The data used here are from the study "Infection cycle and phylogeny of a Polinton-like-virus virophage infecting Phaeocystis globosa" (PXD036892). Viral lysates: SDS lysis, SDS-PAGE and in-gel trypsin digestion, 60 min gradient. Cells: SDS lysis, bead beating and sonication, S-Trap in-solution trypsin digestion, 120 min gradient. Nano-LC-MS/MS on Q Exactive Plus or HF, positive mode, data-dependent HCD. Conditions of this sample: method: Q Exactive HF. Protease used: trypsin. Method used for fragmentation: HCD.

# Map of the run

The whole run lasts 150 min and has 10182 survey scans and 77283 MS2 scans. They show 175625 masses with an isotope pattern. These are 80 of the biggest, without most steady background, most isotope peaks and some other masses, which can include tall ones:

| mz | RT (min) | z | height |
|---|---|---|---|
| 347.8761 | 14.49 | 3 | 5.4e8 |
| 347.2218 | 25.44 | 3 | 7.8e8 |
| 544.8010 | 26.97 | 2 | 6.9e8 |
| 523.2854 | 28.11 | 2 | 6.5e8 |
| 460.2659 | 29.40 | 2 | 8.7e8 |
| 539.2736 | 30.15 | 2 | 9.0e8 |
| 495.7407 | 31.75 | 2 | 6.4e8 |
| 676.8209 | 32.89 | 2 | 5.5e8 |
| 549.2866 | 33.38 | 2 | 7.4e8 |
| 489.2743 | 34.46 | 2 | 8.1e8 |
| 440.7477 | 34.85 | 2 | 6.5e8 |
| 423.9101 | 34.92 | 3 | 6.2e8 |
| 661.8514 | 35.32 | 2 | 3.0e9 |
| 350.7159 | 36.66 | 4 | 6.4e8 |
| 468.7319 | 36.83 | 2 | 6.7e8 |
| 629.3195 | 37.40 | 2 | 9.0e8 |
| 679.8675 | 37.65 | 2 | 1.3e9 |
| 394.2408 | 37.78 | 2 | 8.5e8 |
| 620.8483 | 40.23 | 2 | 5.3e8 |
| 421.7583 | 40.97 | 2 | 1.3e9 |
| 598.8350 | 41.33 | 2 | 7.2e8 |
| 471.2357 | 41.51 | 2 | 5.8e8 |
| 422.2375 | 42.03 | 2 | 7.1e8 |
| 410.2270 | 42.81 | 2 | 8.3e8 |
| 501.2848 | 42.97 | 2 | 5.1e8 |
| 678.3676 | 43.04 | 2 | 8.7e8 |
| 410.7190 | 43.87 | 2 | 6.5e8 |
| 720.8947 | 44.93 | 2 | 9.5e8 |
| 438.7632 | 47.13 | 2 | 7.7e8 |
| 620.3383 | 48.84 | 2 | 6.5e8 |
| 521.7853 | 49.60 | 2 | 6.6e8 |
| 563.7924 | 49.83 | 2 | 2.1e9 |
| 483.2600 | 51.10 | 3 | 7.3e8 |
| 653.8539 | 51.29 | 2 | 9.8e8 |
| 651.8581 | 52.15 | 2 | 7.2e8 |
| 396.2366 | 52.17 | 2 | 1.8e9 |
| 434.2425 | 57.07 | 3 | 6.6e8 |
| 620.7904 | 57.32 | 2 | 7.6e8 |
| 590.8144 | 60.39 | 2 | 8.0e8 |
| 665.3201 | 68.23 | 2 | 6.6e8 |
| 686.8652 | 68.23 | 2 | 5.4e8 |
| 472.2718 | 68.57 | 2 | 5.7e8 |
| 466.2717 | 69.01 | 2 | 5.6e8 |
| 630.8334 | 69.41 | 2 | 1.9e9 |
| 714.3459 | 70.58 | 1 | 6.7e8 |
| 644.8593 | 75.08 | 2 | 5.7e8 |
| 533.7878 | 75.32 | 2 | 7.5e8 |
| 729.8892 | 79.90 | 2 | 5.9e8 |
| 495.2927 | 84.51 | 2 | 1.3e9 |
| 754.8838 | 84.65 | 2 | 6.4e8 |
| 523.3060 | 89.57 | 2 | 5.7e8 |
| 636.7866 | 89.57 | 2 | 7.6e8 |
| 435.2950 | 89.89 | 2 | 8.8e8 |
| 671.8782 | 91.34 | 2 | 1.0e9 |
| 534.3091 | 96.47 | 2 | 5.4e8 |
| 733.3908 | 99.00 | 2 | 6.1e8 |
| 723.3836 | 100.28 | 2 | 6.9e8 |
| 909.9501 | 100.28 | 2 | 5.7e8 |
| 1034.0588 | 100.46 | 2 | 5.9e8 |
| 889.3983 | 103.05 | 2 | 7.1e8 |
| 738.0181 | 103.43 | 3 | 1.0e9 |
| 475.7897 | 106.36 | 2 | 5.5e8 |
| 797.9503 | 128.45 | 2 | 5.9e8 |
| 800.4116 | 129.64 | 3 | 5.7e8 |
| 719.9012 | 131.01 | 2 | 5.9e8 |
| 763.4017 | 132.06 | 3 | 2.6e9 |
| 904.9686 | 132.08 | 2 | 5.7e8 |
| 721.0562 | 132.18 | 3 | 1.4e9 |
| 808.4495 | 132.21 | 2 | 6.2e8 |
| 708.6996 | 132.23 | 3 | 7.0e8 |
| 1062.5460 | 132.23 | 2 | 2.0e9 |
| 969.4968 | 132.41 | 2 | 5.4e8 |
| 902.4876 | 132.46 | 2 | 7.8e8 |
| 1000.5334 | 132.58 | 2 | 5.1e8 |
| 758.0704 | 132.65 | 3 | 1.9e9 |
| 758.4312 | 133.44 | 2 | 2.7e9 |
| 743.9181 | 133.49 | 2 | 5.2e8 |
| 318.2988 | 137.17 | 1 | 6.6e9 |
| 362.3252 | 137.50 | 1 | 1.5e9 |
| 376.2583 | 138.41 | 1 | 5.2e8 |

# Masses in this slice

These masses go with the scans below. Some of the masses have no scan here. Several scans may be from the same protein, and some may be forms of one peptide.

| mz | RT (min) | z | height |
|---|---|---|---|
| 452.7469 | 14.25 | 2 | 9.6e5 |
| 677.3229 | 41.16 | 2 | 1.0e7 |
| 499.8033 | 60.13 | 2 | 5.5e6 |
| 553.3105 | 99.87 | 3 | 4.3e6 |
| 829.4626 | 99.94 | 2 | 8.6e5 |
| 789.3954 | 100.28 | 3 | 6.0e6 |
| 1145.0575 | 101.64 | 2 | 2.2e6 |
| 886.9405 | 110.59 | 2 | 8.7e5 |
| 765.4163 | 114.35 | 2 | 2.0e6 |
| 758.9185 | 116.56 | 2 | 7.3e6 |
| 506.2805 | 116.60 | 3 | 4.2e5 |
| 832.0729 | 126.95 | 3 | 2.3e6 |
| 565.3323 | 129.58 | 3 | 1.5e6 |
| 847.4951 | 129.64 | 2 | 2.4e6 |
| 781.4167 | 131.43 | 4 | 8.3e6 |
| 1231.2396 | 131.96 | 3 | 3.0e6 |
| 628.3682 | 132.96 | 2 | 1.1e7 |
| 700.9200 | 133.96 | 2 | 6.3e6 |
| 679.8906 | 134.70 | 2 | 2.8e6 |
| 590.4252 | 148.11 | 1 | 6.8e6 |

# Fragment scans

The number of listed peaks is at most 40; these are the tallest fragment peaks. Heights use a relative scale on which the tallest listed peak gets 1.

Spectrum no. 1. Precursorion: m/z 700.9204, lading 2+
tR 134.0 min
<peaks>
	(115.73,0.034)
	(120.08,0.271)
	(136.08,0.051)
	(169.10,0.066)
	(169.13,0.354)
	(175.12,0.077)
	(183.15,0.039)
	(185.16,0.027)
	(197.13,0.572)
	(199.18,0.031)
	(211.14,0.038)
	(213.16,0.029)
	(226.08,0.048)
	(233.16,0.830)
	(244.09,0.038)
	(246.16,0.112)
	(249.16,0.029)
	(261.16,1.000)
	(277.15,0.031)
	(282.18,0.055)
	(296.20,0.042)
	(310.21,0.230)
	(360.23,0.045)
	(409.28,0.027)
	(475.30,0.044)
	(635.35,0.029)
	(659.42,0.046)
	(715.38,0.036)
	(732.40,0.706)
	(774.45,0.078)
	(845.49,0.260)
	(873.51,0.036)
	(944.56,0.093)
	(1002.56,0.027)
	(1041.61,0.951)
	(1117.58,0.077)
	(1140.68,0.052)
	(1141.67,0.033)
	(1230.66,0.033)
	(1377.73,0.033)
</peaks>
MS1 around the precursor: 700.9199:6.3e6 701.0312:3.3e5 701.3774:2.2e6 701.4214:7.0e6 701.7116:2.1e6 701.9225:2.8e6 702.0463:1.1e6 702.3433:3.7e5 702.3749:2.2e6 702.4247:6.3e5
Suggested sequence: LFVPVLPLFEAR
How sure: very strong, 99%
Not ruled out: none found
Source protein: Uncharacterized protein (PANT1444_LOCUS2841, A0A7S0HBJ4, Phaeocystis antarctica)
Peaks accounted for:
mz,ion
175.12,y1
246.16,y2
635.35,y5
732.40,y6
845.49,y7
944.56,y8
1041.61,y9
1140.68,y10
261.16,b2
360.23,b3
715.38,y6-NH3
233.16,a2
169.13,internal VP-CO
183.15,internal LP-CO
185.16,internal VL-CO
197.13,internal VP
211.14,internal LP
213.16,internal VL
296.20,internal VPV
310.21,internal PVL
409.28,internal VPVL
120.08,imm F

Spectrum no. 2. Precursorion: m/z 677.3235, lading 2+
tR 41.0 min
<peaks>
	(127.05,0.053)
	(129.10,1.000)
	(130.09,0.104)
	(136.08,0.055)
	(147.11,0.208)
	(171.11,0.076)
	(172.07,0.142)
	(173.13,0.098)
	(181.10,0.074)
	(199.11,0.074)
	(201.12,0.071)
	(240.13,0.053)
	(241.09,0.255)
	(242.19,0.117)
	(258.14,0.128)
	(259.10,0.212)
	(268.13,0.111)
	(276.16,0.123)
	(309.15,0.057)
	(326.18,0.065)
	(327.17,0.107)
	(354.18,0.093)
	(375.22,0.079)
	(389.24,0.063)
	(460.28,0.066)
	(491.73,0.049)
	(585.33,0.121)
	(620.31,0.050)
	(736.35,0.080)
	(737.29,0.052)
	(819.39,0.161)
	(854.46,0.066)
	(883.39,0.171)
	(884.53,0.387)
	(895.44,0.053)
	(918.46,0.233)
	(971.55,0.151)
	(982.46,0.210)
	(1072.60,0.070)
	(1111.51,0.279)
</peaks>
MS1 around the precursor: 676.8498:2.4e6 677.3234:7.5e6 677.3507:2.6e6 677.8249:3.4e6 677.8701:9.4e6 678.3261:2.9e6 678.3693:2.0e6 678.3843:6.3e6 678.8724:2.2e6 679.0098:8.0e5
Suggested sequence: GNSIVM(ox)M(ox)EALEK
How sure: very strong, 99%
Not ruled out: none found
Source protein: Small nuclear ribonucleoprotein G (PANT1444_LOCUS10824, A0A7S0HIV5, Phaeocystis antarctica)
Peaks accounted for:
mz,ion
147.11,y1
276.16,y2
389.24,y3
460.28,y4
736.35,y6
883.39,y7
982.46,y8
491.73,y8^2+
172.07,b2
259.10,b3
129.10,y1-H2O
130.09,y1-NH3
258.14,y2-H2O
819.39,y7-CH4SO
918.46,y8-CH4SO
241.09,b3-H2O
354.18,b4-H2O

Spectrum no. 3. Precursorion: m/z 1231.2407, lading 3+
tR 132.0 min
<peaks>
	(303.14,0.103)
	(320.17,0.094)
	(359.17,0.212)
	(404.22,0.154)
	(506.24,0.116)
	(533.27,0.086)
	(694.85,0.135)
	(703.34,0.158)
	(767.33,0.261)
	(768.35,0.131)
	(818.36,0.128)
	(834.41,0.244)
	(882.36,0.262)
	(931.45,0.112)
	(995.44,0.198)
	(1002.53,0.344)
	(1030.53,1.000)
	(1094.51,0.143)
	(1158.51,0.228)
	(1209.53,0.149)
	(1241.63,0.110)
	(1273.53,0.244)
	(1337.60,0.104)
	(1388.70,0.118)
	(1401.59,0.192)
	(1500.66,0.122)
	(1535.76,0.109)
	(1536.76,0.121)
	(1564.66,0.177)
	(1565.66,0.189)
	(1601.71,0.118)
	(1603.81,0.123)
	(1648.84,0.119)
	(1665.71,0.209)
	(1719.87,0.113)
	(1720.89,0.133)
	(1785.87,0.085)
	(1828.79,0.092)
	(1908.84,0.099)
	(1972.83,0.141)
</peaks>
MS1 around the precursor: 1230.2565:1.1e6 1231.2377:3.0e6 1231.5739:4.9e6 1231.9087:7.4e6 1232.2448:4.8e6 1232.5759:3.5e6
Suggested sequence: YRPTQSTPVPNFFLAGSYTYQDYLDSM(ox)EGATR
How sure: very strong, 99%
Not ruled out: none found
Source protein: Zeta-carotene desaturase, chloroplastic/chromoplastic (PANT1444_LOCUS20762, A0A7S0I513, Phaeocystis antarctica)
Peaks accounted for:
mz,ion
404.22,y4
533.27,y5
767.33,y7
882.36,y8
995.44,y9
1158.51,y10
1273.53,y11
1401.59,y12
1564.66,y13
1665.71,y14
1972.83,y17
320.17,b2
834.41,b7
1030.53,b9
1241.63,b11
1388.70,b12
694.85,b12^2+
1535.76,b13
1648.84,b14
1719.87,b15
703.34,y7-CH4SO
818.36,y8-CH4SO
931.45,y9-CH4SO
1094.51,y10-CH4SO
1209.53,y11-CH4SO
1337.60,y12-CH4SO
1500.66,y13-CH4SO
1601.71,y14-CH4SO
303.14,b2-NH3
1002.53,a9
359.17,internal PNF
506.24,internal PNFF
1536.76,b13 M+1
1565.66,y13 M+1
1720.89,b15 M+1

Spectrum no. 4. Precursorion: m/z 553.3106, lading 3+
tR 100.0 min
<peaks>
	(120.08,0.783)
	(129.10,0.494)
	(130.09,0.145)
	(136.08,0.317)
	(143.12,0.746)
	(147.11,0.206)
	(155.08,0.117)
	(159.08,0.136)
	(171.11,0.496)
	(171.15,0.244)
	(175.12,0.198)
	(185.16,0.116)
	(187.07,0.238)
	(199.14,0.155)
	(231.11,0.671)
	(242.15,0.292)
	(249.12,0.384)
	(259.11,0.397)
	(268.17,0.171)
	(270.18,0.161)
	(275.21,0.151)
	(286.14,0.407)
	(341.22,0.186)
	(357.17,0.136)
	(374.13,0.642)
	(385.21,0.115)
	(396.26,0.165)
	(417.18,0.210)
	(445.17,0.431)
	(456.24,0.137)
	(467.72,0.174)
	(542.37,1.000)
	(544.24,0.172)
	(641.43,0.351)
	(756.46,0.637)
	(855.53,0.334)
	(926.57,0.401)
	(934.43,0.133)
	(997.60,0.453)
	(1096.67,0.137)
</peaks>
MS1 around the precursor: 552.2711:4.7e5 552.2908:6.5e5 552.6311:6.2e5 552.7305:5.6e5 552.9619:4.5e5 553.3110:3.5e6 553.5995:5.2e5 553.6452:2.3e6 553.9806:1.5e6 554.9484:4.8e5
Suggested sequence: EFDAVVAAVDVPGIKK
How sure: very strong, 99%
Not ruled out: none found
Source protein: Zeta-carotene desaturase, chloroplastic/chromoplastic (PANT1444_LOCUS20762, A0A7S0I513, Phaeocystis antarctica)
Peaks accounted for:
mz,ion
147.11,y1
275.21,y2
542.37,y5
641.43,y6
756.46,y7
855.53,y8
926.57,y9
997.60,y10
1096.67,y11
129.10,y1-H2O
130.09,y1-NH3
259.11,b2-H2O
374.13,b3-H2O
445.17,b4-H2O
544.24,b5-H2O
249.12,a2
143.12,internal AV-CO
155.08,internal PG
159.08,internal DA-CO
171.11,internal AV
171.15,internal VV-CO
187.07,internal DA
199.14,internal VV
242.15,internal VAA
268.17,internal PGI
270.18,internal AVV
286.14,internal DAV
341.22,internal AVVA
357.17,internal AAVD
385.21,internal DAVV
396.26,internal PGIK
120.08,imm F

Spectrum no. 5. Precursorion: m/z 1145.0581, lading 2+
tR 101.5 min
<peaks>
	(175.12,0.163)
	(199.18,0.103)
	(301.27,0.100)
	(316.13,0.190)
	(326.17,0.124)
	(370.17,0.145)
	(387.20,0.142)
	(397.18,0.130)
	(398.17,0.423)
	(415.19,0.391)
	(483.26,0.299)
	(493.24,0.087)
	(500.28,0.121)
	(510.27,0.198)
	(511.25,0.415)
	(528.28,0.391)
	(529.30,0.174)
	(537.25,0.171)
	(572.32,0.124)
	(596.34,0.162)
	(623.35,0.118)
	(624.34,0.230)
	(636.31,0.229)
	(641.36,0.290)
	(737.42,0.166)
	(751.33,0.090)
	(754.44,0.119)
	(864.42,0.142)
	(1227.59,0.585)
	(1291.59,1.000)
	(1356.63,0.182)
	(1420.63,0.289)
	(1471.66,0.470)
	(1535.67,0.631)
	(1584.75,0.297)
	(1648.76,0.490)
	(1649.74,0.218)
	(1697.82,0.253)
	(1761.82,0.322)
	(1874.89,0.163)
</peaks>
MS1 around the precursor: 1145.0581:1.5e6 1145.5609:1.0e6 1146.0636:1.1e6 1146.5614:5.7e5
Suggested sequence: SGGNVLLLDEPTNDLDVNTM(ox)R
How sure: very strong, 99%
Not ruled out: none found
Source protein: ABC transporter domain-containing protein (PANT1444_LOCUS7883, A0A7S0EGL6, Phaeocystis antarctica)
Peaks accounted for:
mz,ion
175.12,y1
537.25,y4
636.31,y5
751.33,y6
864.42,y7
1291.59,y11
1420.63,y12
1535.67,y13
1648.76,y14
1761.82,y15
1874.89,y16
316.13,b4
415.19,b5
528.28,b6
641.36,b7
754.44,b8
572.32,y5-CH4SO
1227.59,y11-CH4SO
1471.66,y13-CH4SO
1584.75,y14-CH4SO
1697.82,y15-CH4SO
397.18,b5-H2O
398.17,b5-NH3
510.27,b6-H2O
511.25,b6-NH3
623.35,b7-H2O
624.34,b7-NH3
737.42,b8-NH3
387.20,a5
500.28,a6

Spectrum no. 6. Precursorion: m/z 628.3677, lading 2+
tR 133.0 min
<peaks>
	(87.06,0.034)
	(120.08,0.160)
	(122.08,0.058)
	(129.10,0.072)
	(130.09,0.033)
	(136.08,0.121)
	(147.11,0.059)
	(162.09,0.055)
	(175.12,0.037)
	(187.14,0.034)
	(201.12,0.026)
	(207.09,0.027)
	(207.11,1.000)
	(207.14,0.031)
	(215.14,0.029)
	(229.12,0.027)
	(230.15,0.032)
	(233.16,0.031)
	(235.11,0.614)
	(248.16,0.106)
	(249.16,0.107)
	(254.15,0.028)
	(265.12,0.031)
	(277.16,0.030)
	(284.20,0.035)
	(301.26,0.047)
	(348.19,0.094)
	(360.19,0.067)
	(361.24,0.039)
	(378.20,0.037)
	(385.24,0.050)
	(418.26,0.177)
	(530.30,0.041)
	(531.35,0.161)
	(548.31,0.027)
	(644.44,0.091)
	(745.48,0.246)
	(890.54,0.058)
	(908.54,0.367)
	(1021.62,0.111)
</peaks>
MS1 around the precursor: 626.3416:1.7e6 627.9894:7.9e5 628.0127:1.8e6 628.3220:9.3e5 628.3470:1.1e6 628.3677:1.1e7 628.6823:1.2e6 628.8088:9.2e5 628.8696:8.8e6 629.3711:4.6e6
Suggested sequence: SFIYTILGLTK
How sure: very strong, 99%
Not ruled out: none found
Source protein: ABC transporter domain-containing protein (PANT1444_LOCUS7883, A0A7S0EGL6, Phaeocystis antarctica)
Peaks accounted for:
mz,ion
147.11,y1
248.16,y2
361.24,y3
418.26,y4
531.35,y5
644.44,y6
745.48,y7
908.54,y8
1021.62,y9
235.11,b2
348.19,b3
129.10,y1-H2O
130.09,y1-NH3
230.15,y2-H2O
890.54,y8-H2O
207.11,a2
187.14,internal TI-CO
215.14,internal TI
249.16,internal IY-CO
265.12,internal YT
277.16,internal IY
284.20,internal ILG
360.19,internal IYT-H2O
378.20,internal IYT
385.24,internal TILG
120.08,imm F
136.08,imm Y

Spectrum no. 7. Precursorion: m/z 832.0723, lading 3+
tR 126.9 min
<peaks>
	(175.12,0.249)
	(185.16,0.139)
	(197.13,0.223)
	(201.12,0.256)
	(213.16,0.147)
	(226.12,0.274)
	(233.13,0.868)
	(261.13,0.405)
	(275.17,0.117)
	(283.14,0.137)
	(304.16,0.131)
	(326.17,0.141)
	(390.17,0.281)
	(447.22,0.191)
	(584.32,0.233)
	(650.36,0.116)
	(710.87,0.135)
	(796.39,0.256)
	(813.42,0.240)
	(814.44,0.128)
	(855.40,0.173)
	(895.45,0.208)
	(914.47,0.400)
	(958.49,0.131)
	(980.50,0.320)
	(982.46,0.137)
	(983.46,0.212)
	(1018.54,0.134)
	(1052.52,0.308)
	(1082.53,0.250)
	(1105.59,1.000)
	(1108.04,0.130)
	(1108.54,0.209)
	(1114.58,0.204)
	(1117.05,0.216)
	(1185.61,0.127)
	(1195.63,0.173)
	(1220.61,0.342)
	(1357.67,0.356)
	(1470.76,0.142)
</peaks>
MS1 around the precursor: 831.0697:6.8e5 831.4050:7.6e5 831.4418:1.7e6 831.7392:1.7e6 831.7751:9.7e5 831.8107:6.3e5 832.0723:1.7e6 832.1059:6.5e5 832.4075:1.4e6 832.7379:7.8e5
Suggested sequence: M(ox)LEGSPQTYLHDPIVSYLEER selected as M+1
How sure: very strong, 99%
Not ruled out: none found
Source protein: Zeta-carotene desaturase, chloroplastic/chromoplastic (PANT1444_LOCUS20762, A0A7S0I513, Phaeocystis antarctica)
Peaks accounted for:
mz,ion
175.12,y1
304.16,y2
796.39,y6
895.45,y7
1105.59,y9
1220.61,y10
1357.67,y11
1470.76,y12
980.50,y16^2+
1052.52,y18^2+
1117.05,y19^2+
261.13,b2
390.17,b3
1108.04,y19-H2O^2+
197.13,b2-CH4SO
326.17,b3-CH4SO
233.13,a2
185.16,internal IV-CO
213.16,internal IV
226.12,internal PQ
1108.54,y19-H2O^2+ M+1

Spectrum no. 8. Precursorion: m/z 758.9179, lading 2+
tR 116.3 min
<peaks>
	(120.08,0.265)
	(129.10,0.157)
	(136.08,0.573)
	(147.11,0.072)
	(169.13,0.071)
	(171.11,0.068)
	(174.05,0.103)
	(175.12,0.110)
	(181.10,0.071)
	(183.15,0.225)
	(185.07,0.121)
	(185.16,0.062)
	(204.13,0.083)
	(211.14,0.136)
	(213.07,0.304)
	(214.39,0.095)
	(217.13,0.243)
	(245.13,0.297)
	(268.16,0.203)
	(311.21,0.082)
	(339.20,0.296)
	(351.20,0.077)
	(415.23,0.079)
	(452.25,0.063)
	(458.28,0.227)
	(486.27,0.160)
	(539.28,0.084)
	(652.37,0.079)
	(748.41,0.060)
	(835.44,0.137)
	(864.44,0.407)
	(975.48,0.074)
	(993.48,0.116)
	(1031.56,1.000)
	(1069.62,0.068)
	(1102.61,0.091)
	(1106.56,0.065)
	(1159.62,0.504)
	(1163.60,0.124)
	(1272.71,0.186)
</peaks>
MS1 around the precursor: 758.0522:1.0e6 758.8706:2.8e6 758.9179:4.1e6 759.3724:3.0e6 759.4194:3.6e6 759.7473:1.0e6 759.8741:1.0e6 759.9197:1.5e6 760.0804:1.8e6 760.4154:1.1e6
Suggested sequence: FPIGAPVSGLNAFAR
How sure: very strong, 99%
Not ruled out: none found
Source protein: Zeta-carotene desaturase, chloroplastic/chromoplastic (PANT1444_LOCUS20762, A0A7S0I513, Phaeocystis antarctica)
Peaks accounted for:
mz,ion
175.12,y1
748.41,y7
835.44,y8
1031.56,y10
1102.61,y11
1159.62,y12
1272.71,y13
245.13,b2
415.23,b4
486.27,b5
217.13,a2
458.28,a5
171.11,internal IG
183.15,internal PI-CO
211.14,internal PI
268.16,internal PIG
339.20,internal PIGA
120.08,imm F

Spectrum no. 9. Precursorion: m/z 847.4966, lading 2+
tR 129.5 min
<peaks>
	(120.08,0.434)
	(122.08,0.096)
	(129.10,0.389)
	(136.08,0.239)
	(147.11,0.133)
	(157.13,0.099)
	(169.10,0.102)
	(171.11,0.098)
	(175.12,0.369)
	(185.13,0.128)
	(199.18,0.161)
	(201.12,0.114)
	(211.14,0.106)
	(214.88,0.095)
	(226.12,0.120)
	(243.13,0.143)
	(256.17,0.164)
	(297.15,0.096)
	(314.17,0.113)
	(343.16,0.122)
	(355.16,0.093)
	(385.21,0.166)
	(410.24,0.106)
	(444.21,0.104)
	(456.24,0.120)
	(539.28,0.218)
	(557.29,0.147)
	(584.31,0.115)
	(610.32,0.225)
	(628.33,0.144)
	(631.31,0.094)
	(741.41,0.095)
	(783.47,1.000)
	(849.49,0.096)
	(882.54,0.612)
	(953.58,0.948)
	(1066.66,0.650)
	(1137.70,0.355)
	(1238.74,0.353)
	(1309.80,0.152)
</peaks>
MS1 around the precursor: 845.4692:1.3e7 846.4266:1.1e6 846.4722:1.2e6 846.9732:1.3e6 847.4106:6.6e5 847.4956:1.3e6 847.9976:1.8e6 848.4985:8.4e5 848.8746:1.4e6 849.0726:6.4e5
Suggested sequence: AAIEATALAVPVALVER
How sure: very strong, 99%
Not ruled out: none found
Source protein: Cyclodeaminase/cyclohydrolase domain-containing protein (PANT1444_LOCUS8365, A0A7S0EG86, Phaeocystis antarctica)
Peaks accounted for:
mz,ion
175.12,y1
783.47,y7
882.54,y8
953.58,y9
1066.66,y10
1137.70,y11
1238.74,y12
1309.80,y13
256.17,b3
385.21,b4
456.24,b5
557.29,b6
628.33,b7
741.41,b8
539.28,b6-H2O
610.32,b7-H2O
157.13,internal AI-CO
171.11,internal AV
185.13,internal AI
243.13,internal IE
314.17,internal AIE

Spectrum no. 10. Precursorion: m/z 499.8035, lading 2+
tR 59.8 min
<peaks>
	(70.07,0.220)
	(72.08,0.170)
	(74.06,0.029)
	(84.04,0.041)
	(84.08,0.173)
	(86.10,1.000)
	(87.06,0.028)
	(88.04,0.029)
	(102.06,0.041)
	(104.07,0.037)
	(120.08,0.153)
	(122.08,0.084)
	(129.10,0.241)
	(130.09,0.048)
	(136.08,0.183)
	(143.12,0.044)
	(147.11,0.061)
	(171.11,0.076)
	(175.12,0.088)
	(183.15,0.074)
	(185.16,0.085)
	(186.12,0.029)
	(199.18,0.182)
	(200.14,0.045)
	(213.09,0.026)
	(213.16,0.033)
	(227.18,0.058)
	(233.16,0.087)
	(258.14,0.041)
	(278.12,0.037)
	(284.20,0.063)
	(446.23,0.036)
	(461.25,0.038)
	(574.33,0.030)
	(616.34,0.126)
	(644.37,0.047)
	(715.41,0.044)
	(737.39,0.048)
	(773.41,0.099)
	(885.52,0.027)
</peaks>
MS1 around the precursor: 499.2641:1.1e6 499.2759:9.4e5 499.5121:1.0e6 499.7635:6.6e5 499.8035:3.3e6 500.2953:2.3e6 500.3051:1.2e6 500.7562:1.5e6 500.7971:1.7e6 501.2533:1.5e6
Suggested sequence: IGLVGLNGAGK
How sure: very strong, 99%
Not ruled out: none found
Source protein: ABC transporter domain-containing protein (PANT1444_LOCUS7883, A0A7S0EGL6, Phaeocystis antarctica)
Peaks accounted for:
mz,ion
147.11,y1
446.23,y5
616.34,y7
715.41,y8
885.52,y10
171.11,b2
284.20,b3
129.10,y1-H2O
130.09,y1-NH3
186.12,y2-H2O
258.14,y3-NH3
143.12,a2
185.16,internal LV-CO
213.16,internal LV
72.08,imm V
84.08,imm K-NH3
86.10,imm L/I
87.06,imm N

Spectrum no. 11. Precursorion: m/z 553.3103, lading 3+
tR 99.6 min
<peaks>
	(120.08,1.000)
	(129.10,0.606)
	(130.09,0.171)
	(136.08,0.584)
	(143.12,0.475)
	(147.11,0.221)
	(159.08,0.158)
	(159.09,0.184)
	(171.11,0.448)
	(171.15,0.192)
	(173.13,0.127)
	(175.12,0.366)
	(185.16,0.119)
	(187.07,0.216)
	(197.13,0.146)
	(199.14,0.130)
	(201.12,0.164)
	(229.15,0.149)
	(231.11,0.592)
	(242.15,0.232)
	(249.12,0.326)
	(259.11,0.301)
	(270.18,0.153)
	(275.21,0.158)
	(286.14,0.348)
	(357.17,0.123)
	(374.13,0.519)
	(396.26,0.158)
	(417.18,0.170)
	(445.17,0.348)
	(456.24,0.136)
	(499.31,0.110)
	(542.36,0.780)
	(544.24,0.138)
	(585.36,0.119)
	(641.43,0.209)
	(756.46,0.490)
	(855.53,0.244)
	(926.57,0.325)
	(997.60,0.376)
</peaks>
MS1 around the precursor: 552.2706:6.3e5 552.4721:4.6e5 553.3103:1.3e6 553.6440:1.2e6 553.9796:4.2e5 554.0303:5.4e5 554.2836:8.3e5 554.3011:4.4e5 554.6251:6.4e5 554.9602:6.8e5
The same precursor as scan 4 and at about the same time. Shared peaks include that scan's y1, y2, y5, y6, y7, y8, y9 and y10.
Suggested sequence: EFDAVVAAVDVPGIKK
How sure: very strong, 99%
Not ruled out: none found
Source protein: Zeta-carotene desaturase, chloroplastic/chromoplastic (PANT1444_LOCUS20762, A0A7S0I513, Phaeocystis antarctica)
Peaks accounted for:
mz,ion
147.11,y1
275.21,y2
542.36,y5
641.43,y6
756.46,y7
855.53,y8
926.57,y9
997.60,y10
499.31,y10^2+
129.10,y1-H2O
130.09,y1-NH3
259.11,b2-H2O
374.13,b3-H2O
445.17,b4-H2O
544.24,b5-H2O
249.12,a2
143.12,internal AV-CO
159.08,internal DA-CO
171.11,internal AV
171.15,internal VV-CO
187.07,internal DA
197.13,internal VP
199.14,internal VV
242.15,internal VAA
270.18,internal AVV
286.14,internal DAV
396.26,internal PGIK
120.08,imm F

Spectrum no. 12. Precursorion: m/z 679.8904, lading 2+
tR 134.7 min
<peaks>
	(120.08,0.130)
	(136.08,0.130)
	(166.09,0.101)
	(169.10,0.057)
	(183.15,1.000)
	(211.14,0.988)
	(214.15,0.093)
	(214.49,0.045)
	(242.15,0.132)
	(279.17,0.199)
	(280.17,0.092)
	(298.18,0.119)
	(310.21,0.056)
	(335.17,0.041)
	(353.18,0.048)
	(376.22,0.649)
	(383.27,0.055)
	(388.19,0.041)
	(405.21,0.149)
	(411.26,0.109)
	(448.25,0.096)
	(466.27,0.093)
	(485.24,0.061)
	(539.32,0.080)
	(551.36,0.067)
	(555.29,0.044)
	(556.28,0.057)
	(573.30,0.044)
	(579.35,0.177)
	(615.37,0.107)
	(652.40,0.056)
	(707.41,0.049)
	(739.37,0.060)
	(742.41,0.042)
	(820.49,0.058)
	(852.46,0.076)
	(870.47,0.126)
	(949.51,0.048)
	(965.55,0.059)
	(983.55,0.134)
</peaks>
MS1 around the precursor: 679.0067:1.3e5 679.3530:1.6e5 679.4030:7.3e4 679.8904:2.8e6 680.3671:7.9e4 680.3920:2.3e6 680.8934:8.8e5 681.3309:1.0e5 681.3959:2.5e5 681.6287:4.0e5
Suggested sequence: QLYPAPSLLPLF
How sure: very strong, 99%
Not ruled out: none found
Source protein: Tudor-knot domain-containing protein (PANT1444_LOCUS10993, A0A7S0EN72, Phaeocystis antarctica)
Peaks accounted for:
mz,ion
166.09,y1
279.17,y2
376.22,y3
242.15,b2
405.21,b3
573.30,b5
870.47,b8
983.55,b9
388.19,b3-NH3
485.24,b4-NH3
555.29,b5-H2O
556.28,b5-NH3
739.37,b7-H2O
852.46,b8-H2O
965.55,b9-H2O
214.15,a2
280.17,internal PSL-H2O
298.18,internal PSL
353.18,internal PAPS
411.26,internal PSLL
466.27,internal PAPSL
579.35,internal PAPSLL
120.08,imm F
136.08,imm Y

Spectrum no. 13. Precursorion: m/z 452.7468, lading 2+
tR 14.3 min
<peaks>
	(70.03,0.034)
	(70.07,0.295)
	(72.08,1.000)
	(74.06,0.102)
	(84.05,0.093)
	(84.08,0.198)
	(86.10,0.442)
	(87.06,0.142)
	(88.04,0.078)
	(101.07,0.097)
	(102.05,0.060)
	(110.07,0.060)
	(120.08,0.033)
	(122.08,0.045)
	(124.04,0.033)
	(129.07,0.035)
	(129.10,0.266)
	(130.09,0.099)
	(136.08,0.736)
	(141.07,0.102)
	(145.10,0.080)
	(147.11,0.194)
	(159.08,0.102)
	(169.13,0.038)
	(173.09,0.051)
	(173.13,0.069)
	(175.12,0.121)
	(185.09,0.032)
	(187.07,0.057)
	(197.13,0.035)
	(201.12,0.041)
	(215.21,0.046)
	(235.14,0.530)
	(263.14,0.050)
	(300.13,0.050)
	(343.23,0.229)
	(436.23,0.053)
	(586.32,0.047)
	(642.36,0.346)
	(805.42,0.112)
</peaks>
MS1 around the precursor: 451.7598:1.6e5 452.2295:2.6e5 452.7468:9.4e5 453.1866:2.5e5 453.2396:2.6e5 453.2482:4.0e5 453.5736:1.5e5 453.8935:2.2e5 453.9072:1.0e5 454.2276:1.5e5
Suggested sequence: VYGNQPVK
How sure: weak, 55%
Not ruled out: none found
Source protein: Large ribosomal subunit protein bL27c (rpl27, G9FIE0, Phaeocystis antarctica), if the peptide is right
Peaks accounted for:
mz,ion
147.11,y1
343.23,y3
642.36,y6
805.42,y7
263.14,b2
129.10,y1-H2O
130.09,y1-NH3
235.14,a2
169.13,internal PV-CO
197.13,internal PV
300.13,internal GNQ
70.07,imm P
72.08,imm V
84.05,imm Q-NH3
84.08,imm K-NH3
87.06,imm N
101.07,imm Q
136.08,imm Y

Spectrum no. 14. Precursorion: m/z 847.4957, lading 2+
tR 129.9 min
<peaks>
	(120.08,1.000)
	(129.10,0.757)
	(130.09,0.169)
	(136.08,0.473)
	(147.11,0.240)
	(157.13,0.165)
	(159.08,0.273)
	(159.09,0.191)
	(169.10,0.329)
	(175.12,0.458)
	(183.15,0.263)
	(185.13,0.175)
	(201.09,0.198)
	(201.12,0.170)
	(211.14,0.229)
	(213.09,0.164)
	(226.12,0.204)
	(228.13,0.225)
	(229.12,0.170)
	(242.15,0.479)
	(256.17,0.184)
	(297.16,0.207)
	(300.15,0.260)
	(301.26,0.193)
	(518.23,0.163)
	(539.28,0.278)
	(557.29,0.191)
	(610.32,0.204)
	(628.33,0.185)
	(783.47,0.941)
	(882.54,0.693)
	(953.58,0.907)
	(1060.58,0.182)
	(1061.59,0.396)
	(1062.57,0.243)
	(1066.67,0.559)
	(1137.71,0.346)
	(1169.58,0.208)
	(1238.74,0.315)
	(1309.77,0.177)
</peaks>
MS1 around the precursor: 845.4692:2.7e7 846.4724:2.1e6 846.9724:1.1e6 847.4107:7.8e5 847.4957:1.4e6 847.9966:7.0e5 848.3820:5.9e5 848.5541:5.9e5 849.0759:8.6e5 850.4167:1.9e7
The same precursor as scan 9 and at about the same time. Shared peaks include that scan's b7, y1, y7, y8, y9, y10, y12 and y13.
Suggested sequence: AAIEATALAVPVALVER
How sure: very strong, 99%
Not ruled out: none found
Source protein: Cyclodeaminase/cyclohydrolase domain-containing protein (PANT1444_LOCUS8365, A0A7S0EG86, Phaeocystis antarctica)
Peaks accounted for:
mz,ion
175.12,y1
783.47,y7
882.54,y8
953.58,y9
1066.67,y10
1238.74,y12
1309.77,y13
256.17,b3
557.29,b6
628.33,b7
539.28,b6-H2O
610.32,b7-H2O
157.13,internal AI-CO
185.13,internal AI
201.09,internal EA
201.12,internal VE-CO
229.12,internal VE

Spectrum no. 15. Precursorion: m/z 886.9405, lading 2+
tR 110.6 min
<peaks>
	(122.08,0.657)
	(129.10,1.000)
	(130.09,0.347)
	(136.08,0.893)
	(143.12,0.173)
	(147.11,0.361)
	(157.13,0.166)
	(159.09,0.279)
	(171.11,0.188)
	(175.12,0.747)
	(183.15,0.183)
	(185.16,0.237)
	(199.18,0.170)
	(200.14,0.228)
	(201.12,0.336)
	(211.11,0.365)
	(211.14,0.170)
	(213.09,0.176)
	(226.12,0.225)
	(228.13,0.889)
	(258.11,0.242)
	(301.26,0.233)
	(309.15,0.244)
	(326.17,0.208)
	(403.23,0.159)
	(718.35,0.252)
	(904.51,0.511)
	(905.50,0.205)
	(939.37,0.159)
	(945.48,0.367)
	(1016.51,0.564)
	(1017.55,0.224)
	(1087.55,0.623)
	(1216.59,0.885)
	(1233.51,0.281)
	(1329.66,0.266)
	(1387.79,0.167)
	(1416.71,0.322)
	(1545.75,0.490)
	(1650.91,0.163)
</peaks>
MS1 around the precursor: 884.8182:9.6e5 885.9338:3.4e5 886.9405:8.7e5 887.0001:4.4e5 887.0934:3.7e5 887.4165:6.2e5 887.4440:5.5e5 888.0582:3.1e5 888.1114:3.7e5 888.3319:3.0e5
Suggested sequence: no reliable match

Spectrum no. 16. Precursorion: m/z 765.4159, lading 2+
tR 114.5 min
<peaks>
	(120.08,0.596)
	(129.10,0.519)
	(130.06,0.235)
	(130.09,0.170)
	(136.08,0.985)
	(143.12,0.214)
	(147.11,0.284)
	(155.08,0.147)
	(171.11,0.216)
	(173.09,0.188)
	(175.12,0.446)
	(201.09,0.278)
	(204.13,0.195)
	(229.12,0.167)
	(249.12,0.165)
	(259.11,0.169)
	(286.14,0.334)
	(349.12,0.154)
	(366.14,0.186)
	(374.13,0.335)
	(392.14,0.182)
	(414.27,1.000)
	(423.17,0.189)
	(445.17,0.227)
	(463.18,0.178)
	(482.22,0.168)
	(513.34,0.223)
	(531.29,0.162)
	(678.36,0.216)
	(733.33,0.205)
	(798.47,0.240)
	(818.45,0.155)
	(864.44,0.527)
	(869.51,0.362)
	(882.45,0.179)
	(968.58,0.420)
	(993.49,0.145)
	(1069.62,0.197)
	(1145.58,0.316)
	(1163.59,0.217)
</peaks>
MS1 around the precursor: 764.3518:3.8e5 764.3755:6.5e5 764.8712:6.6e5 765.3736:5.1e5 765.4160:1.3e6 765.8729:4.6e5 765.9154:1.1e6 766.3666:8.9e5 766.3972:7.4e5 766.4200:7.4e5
Relative to scan 11, this peptide measures about 128.09 Da lighter. Shared peaks include scan 11's y1. Moved by the same mass: scan 11's y5 to 414.27 (y4 here), y6 to 513.34 (y5 here), y9 to 798.47 (y8 here), y10 to 869.51 (y9 here).
Suggested sequence: EFDAVVAAVDVPGIK
How sure: very strong, 99%
Not ruled out: none found
Source protein: Zeta-carotene desaturase, chloroplastic/chromoplastic (PANT1444_LOCUS20762, A0A7S0I513, Phaeocystis antarctica)
Peaks accounted for:
mz,ion
147.11,y1
414.27,y4
513.34,y5
798.47,y8
869.51,y9
968.58,y10
392.14,b3
463.18,b4
129.10,y1-H2O
130.09,y1-NH3
259.11,b2-H2O
374.13,b3-H2O
445.17,b4-H2O
249.12,a2
286.14,internal DAV
120.08,imm F

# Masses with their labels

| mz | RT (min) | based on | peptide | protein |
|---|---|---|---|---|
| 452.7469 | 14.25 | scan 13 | VYGNQPVK (uncertain) | rpl27, if the peptide is right |
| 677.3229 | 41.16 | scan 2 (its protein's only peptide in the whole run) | GNSIVM(ox)M(ox)EALEK | Small nuclear ribonucleoprotein G (A0A7S0HIV5) (rests on one peptide) |
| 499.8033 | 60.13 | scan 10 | IGLVGLNGAGK | ABC transporter domain-containing protein (A0A7S0EGL6) |
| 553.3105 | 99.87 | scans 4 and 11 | EFDAVVAAVDVPGIKK | Zeta-carotene desaturase, chloroplastic/chromoplastic (A0A7S0I513) |
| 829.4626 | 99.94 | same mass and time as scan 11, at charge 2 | EFDAVVAAVDVPGIKK | Zeta-carotene desaturase, chloroplastic/chromoplastic (A0A7S0I513) |
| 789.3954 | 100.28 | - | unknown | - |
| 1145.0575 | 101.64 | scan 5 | SGGNVLLLDEPTNDLDVNTM(ox)R | ABC transporter domain-containing protein (A0A7S0EGL6) |
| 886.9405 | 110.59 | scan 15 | unknown | - |
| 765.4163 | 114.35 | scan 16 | EFDAVVAAVDVPGIK | Zeta-carotene desaturase, chloroplastic/chromoplastic (A0A7S0I513) |
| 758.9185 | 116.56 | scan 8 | FPIGAPVSGLNAFAR | Zeta-carotene desaturase, chloroplastic/chromoplastic (A0A7S0I513) |
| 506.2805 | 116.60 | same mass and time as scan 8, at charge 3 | FPIGAPVSGLNAFAR | Zeta-carotene desaturase, chloroplastic/chromoplastic (A0A7S0I513) |
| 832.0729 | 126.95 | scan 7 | M(ox)LEGSPQTYLHDPIVSYLEER selected as M+1 | Zeta-carotene desaturase, chloroplastic/chromoplastic (A0A7S0I513) |
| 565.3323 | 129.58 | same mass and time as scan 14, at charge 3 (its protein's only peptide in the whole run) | AAIEATALAVPVALVER | Cyclodeaminase/cyclohydrolase domain-containing protein (A0A7S0EG86) (rests on one peptide) |
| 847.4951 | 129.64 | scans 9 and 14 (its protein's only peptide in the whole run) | AAIEATALAVPVALVER | Cyclodeaminase/cyclohydrolase domain-containing protein (A0A7S0EG86) (rests on one peptide) |
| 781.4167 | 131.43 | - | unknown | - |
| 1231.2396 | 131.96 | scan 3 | YRPTQSTPVPNFFLAGSYTYQDYLDSM(ox)EGATR | Zeta-carotene desaturase, chloroplastic/chromoplastic (A0A7S0I513) |
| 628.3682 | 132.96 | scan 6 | SFIYTILGLTK | ABC transporter domain-containing protein (A0A7S0EGL6) |
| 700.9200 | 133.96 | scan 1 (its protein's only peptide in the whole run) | LFVPVLPLFEAR | Uncharacterized protein (A0A7S0HBJ4) (rests on one peptide) |
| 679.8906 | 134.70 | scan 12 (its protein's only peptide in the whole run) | QLYPAPSLLPLF | Tudor-knot domain-containing protein (A0A7S0EN72) (rests on one peptide) |
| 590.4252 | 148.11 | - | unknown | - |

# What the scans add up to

- Scans 3, 4, 7, 8, 11 and 16: 5 peptides of Zeta-carotene desaturase, chloroplastic/chromoplastic (PANT1444_LOCUS20762, A0A7S0I513, Phaeocystis antarctica). These scans cover residues 189-203, 302-322, 361-376 and 526-557 of its 588 residues.
- Scans 5, 6 and 10: 3 peptides of ABC transporter domain-containing protein (PANT1444_LOCUS7883, A0A7S0EGL6, Phaeocystis antarctica). These scans cover residues 84-94, 117-127 and 545-565 of its 640 residues.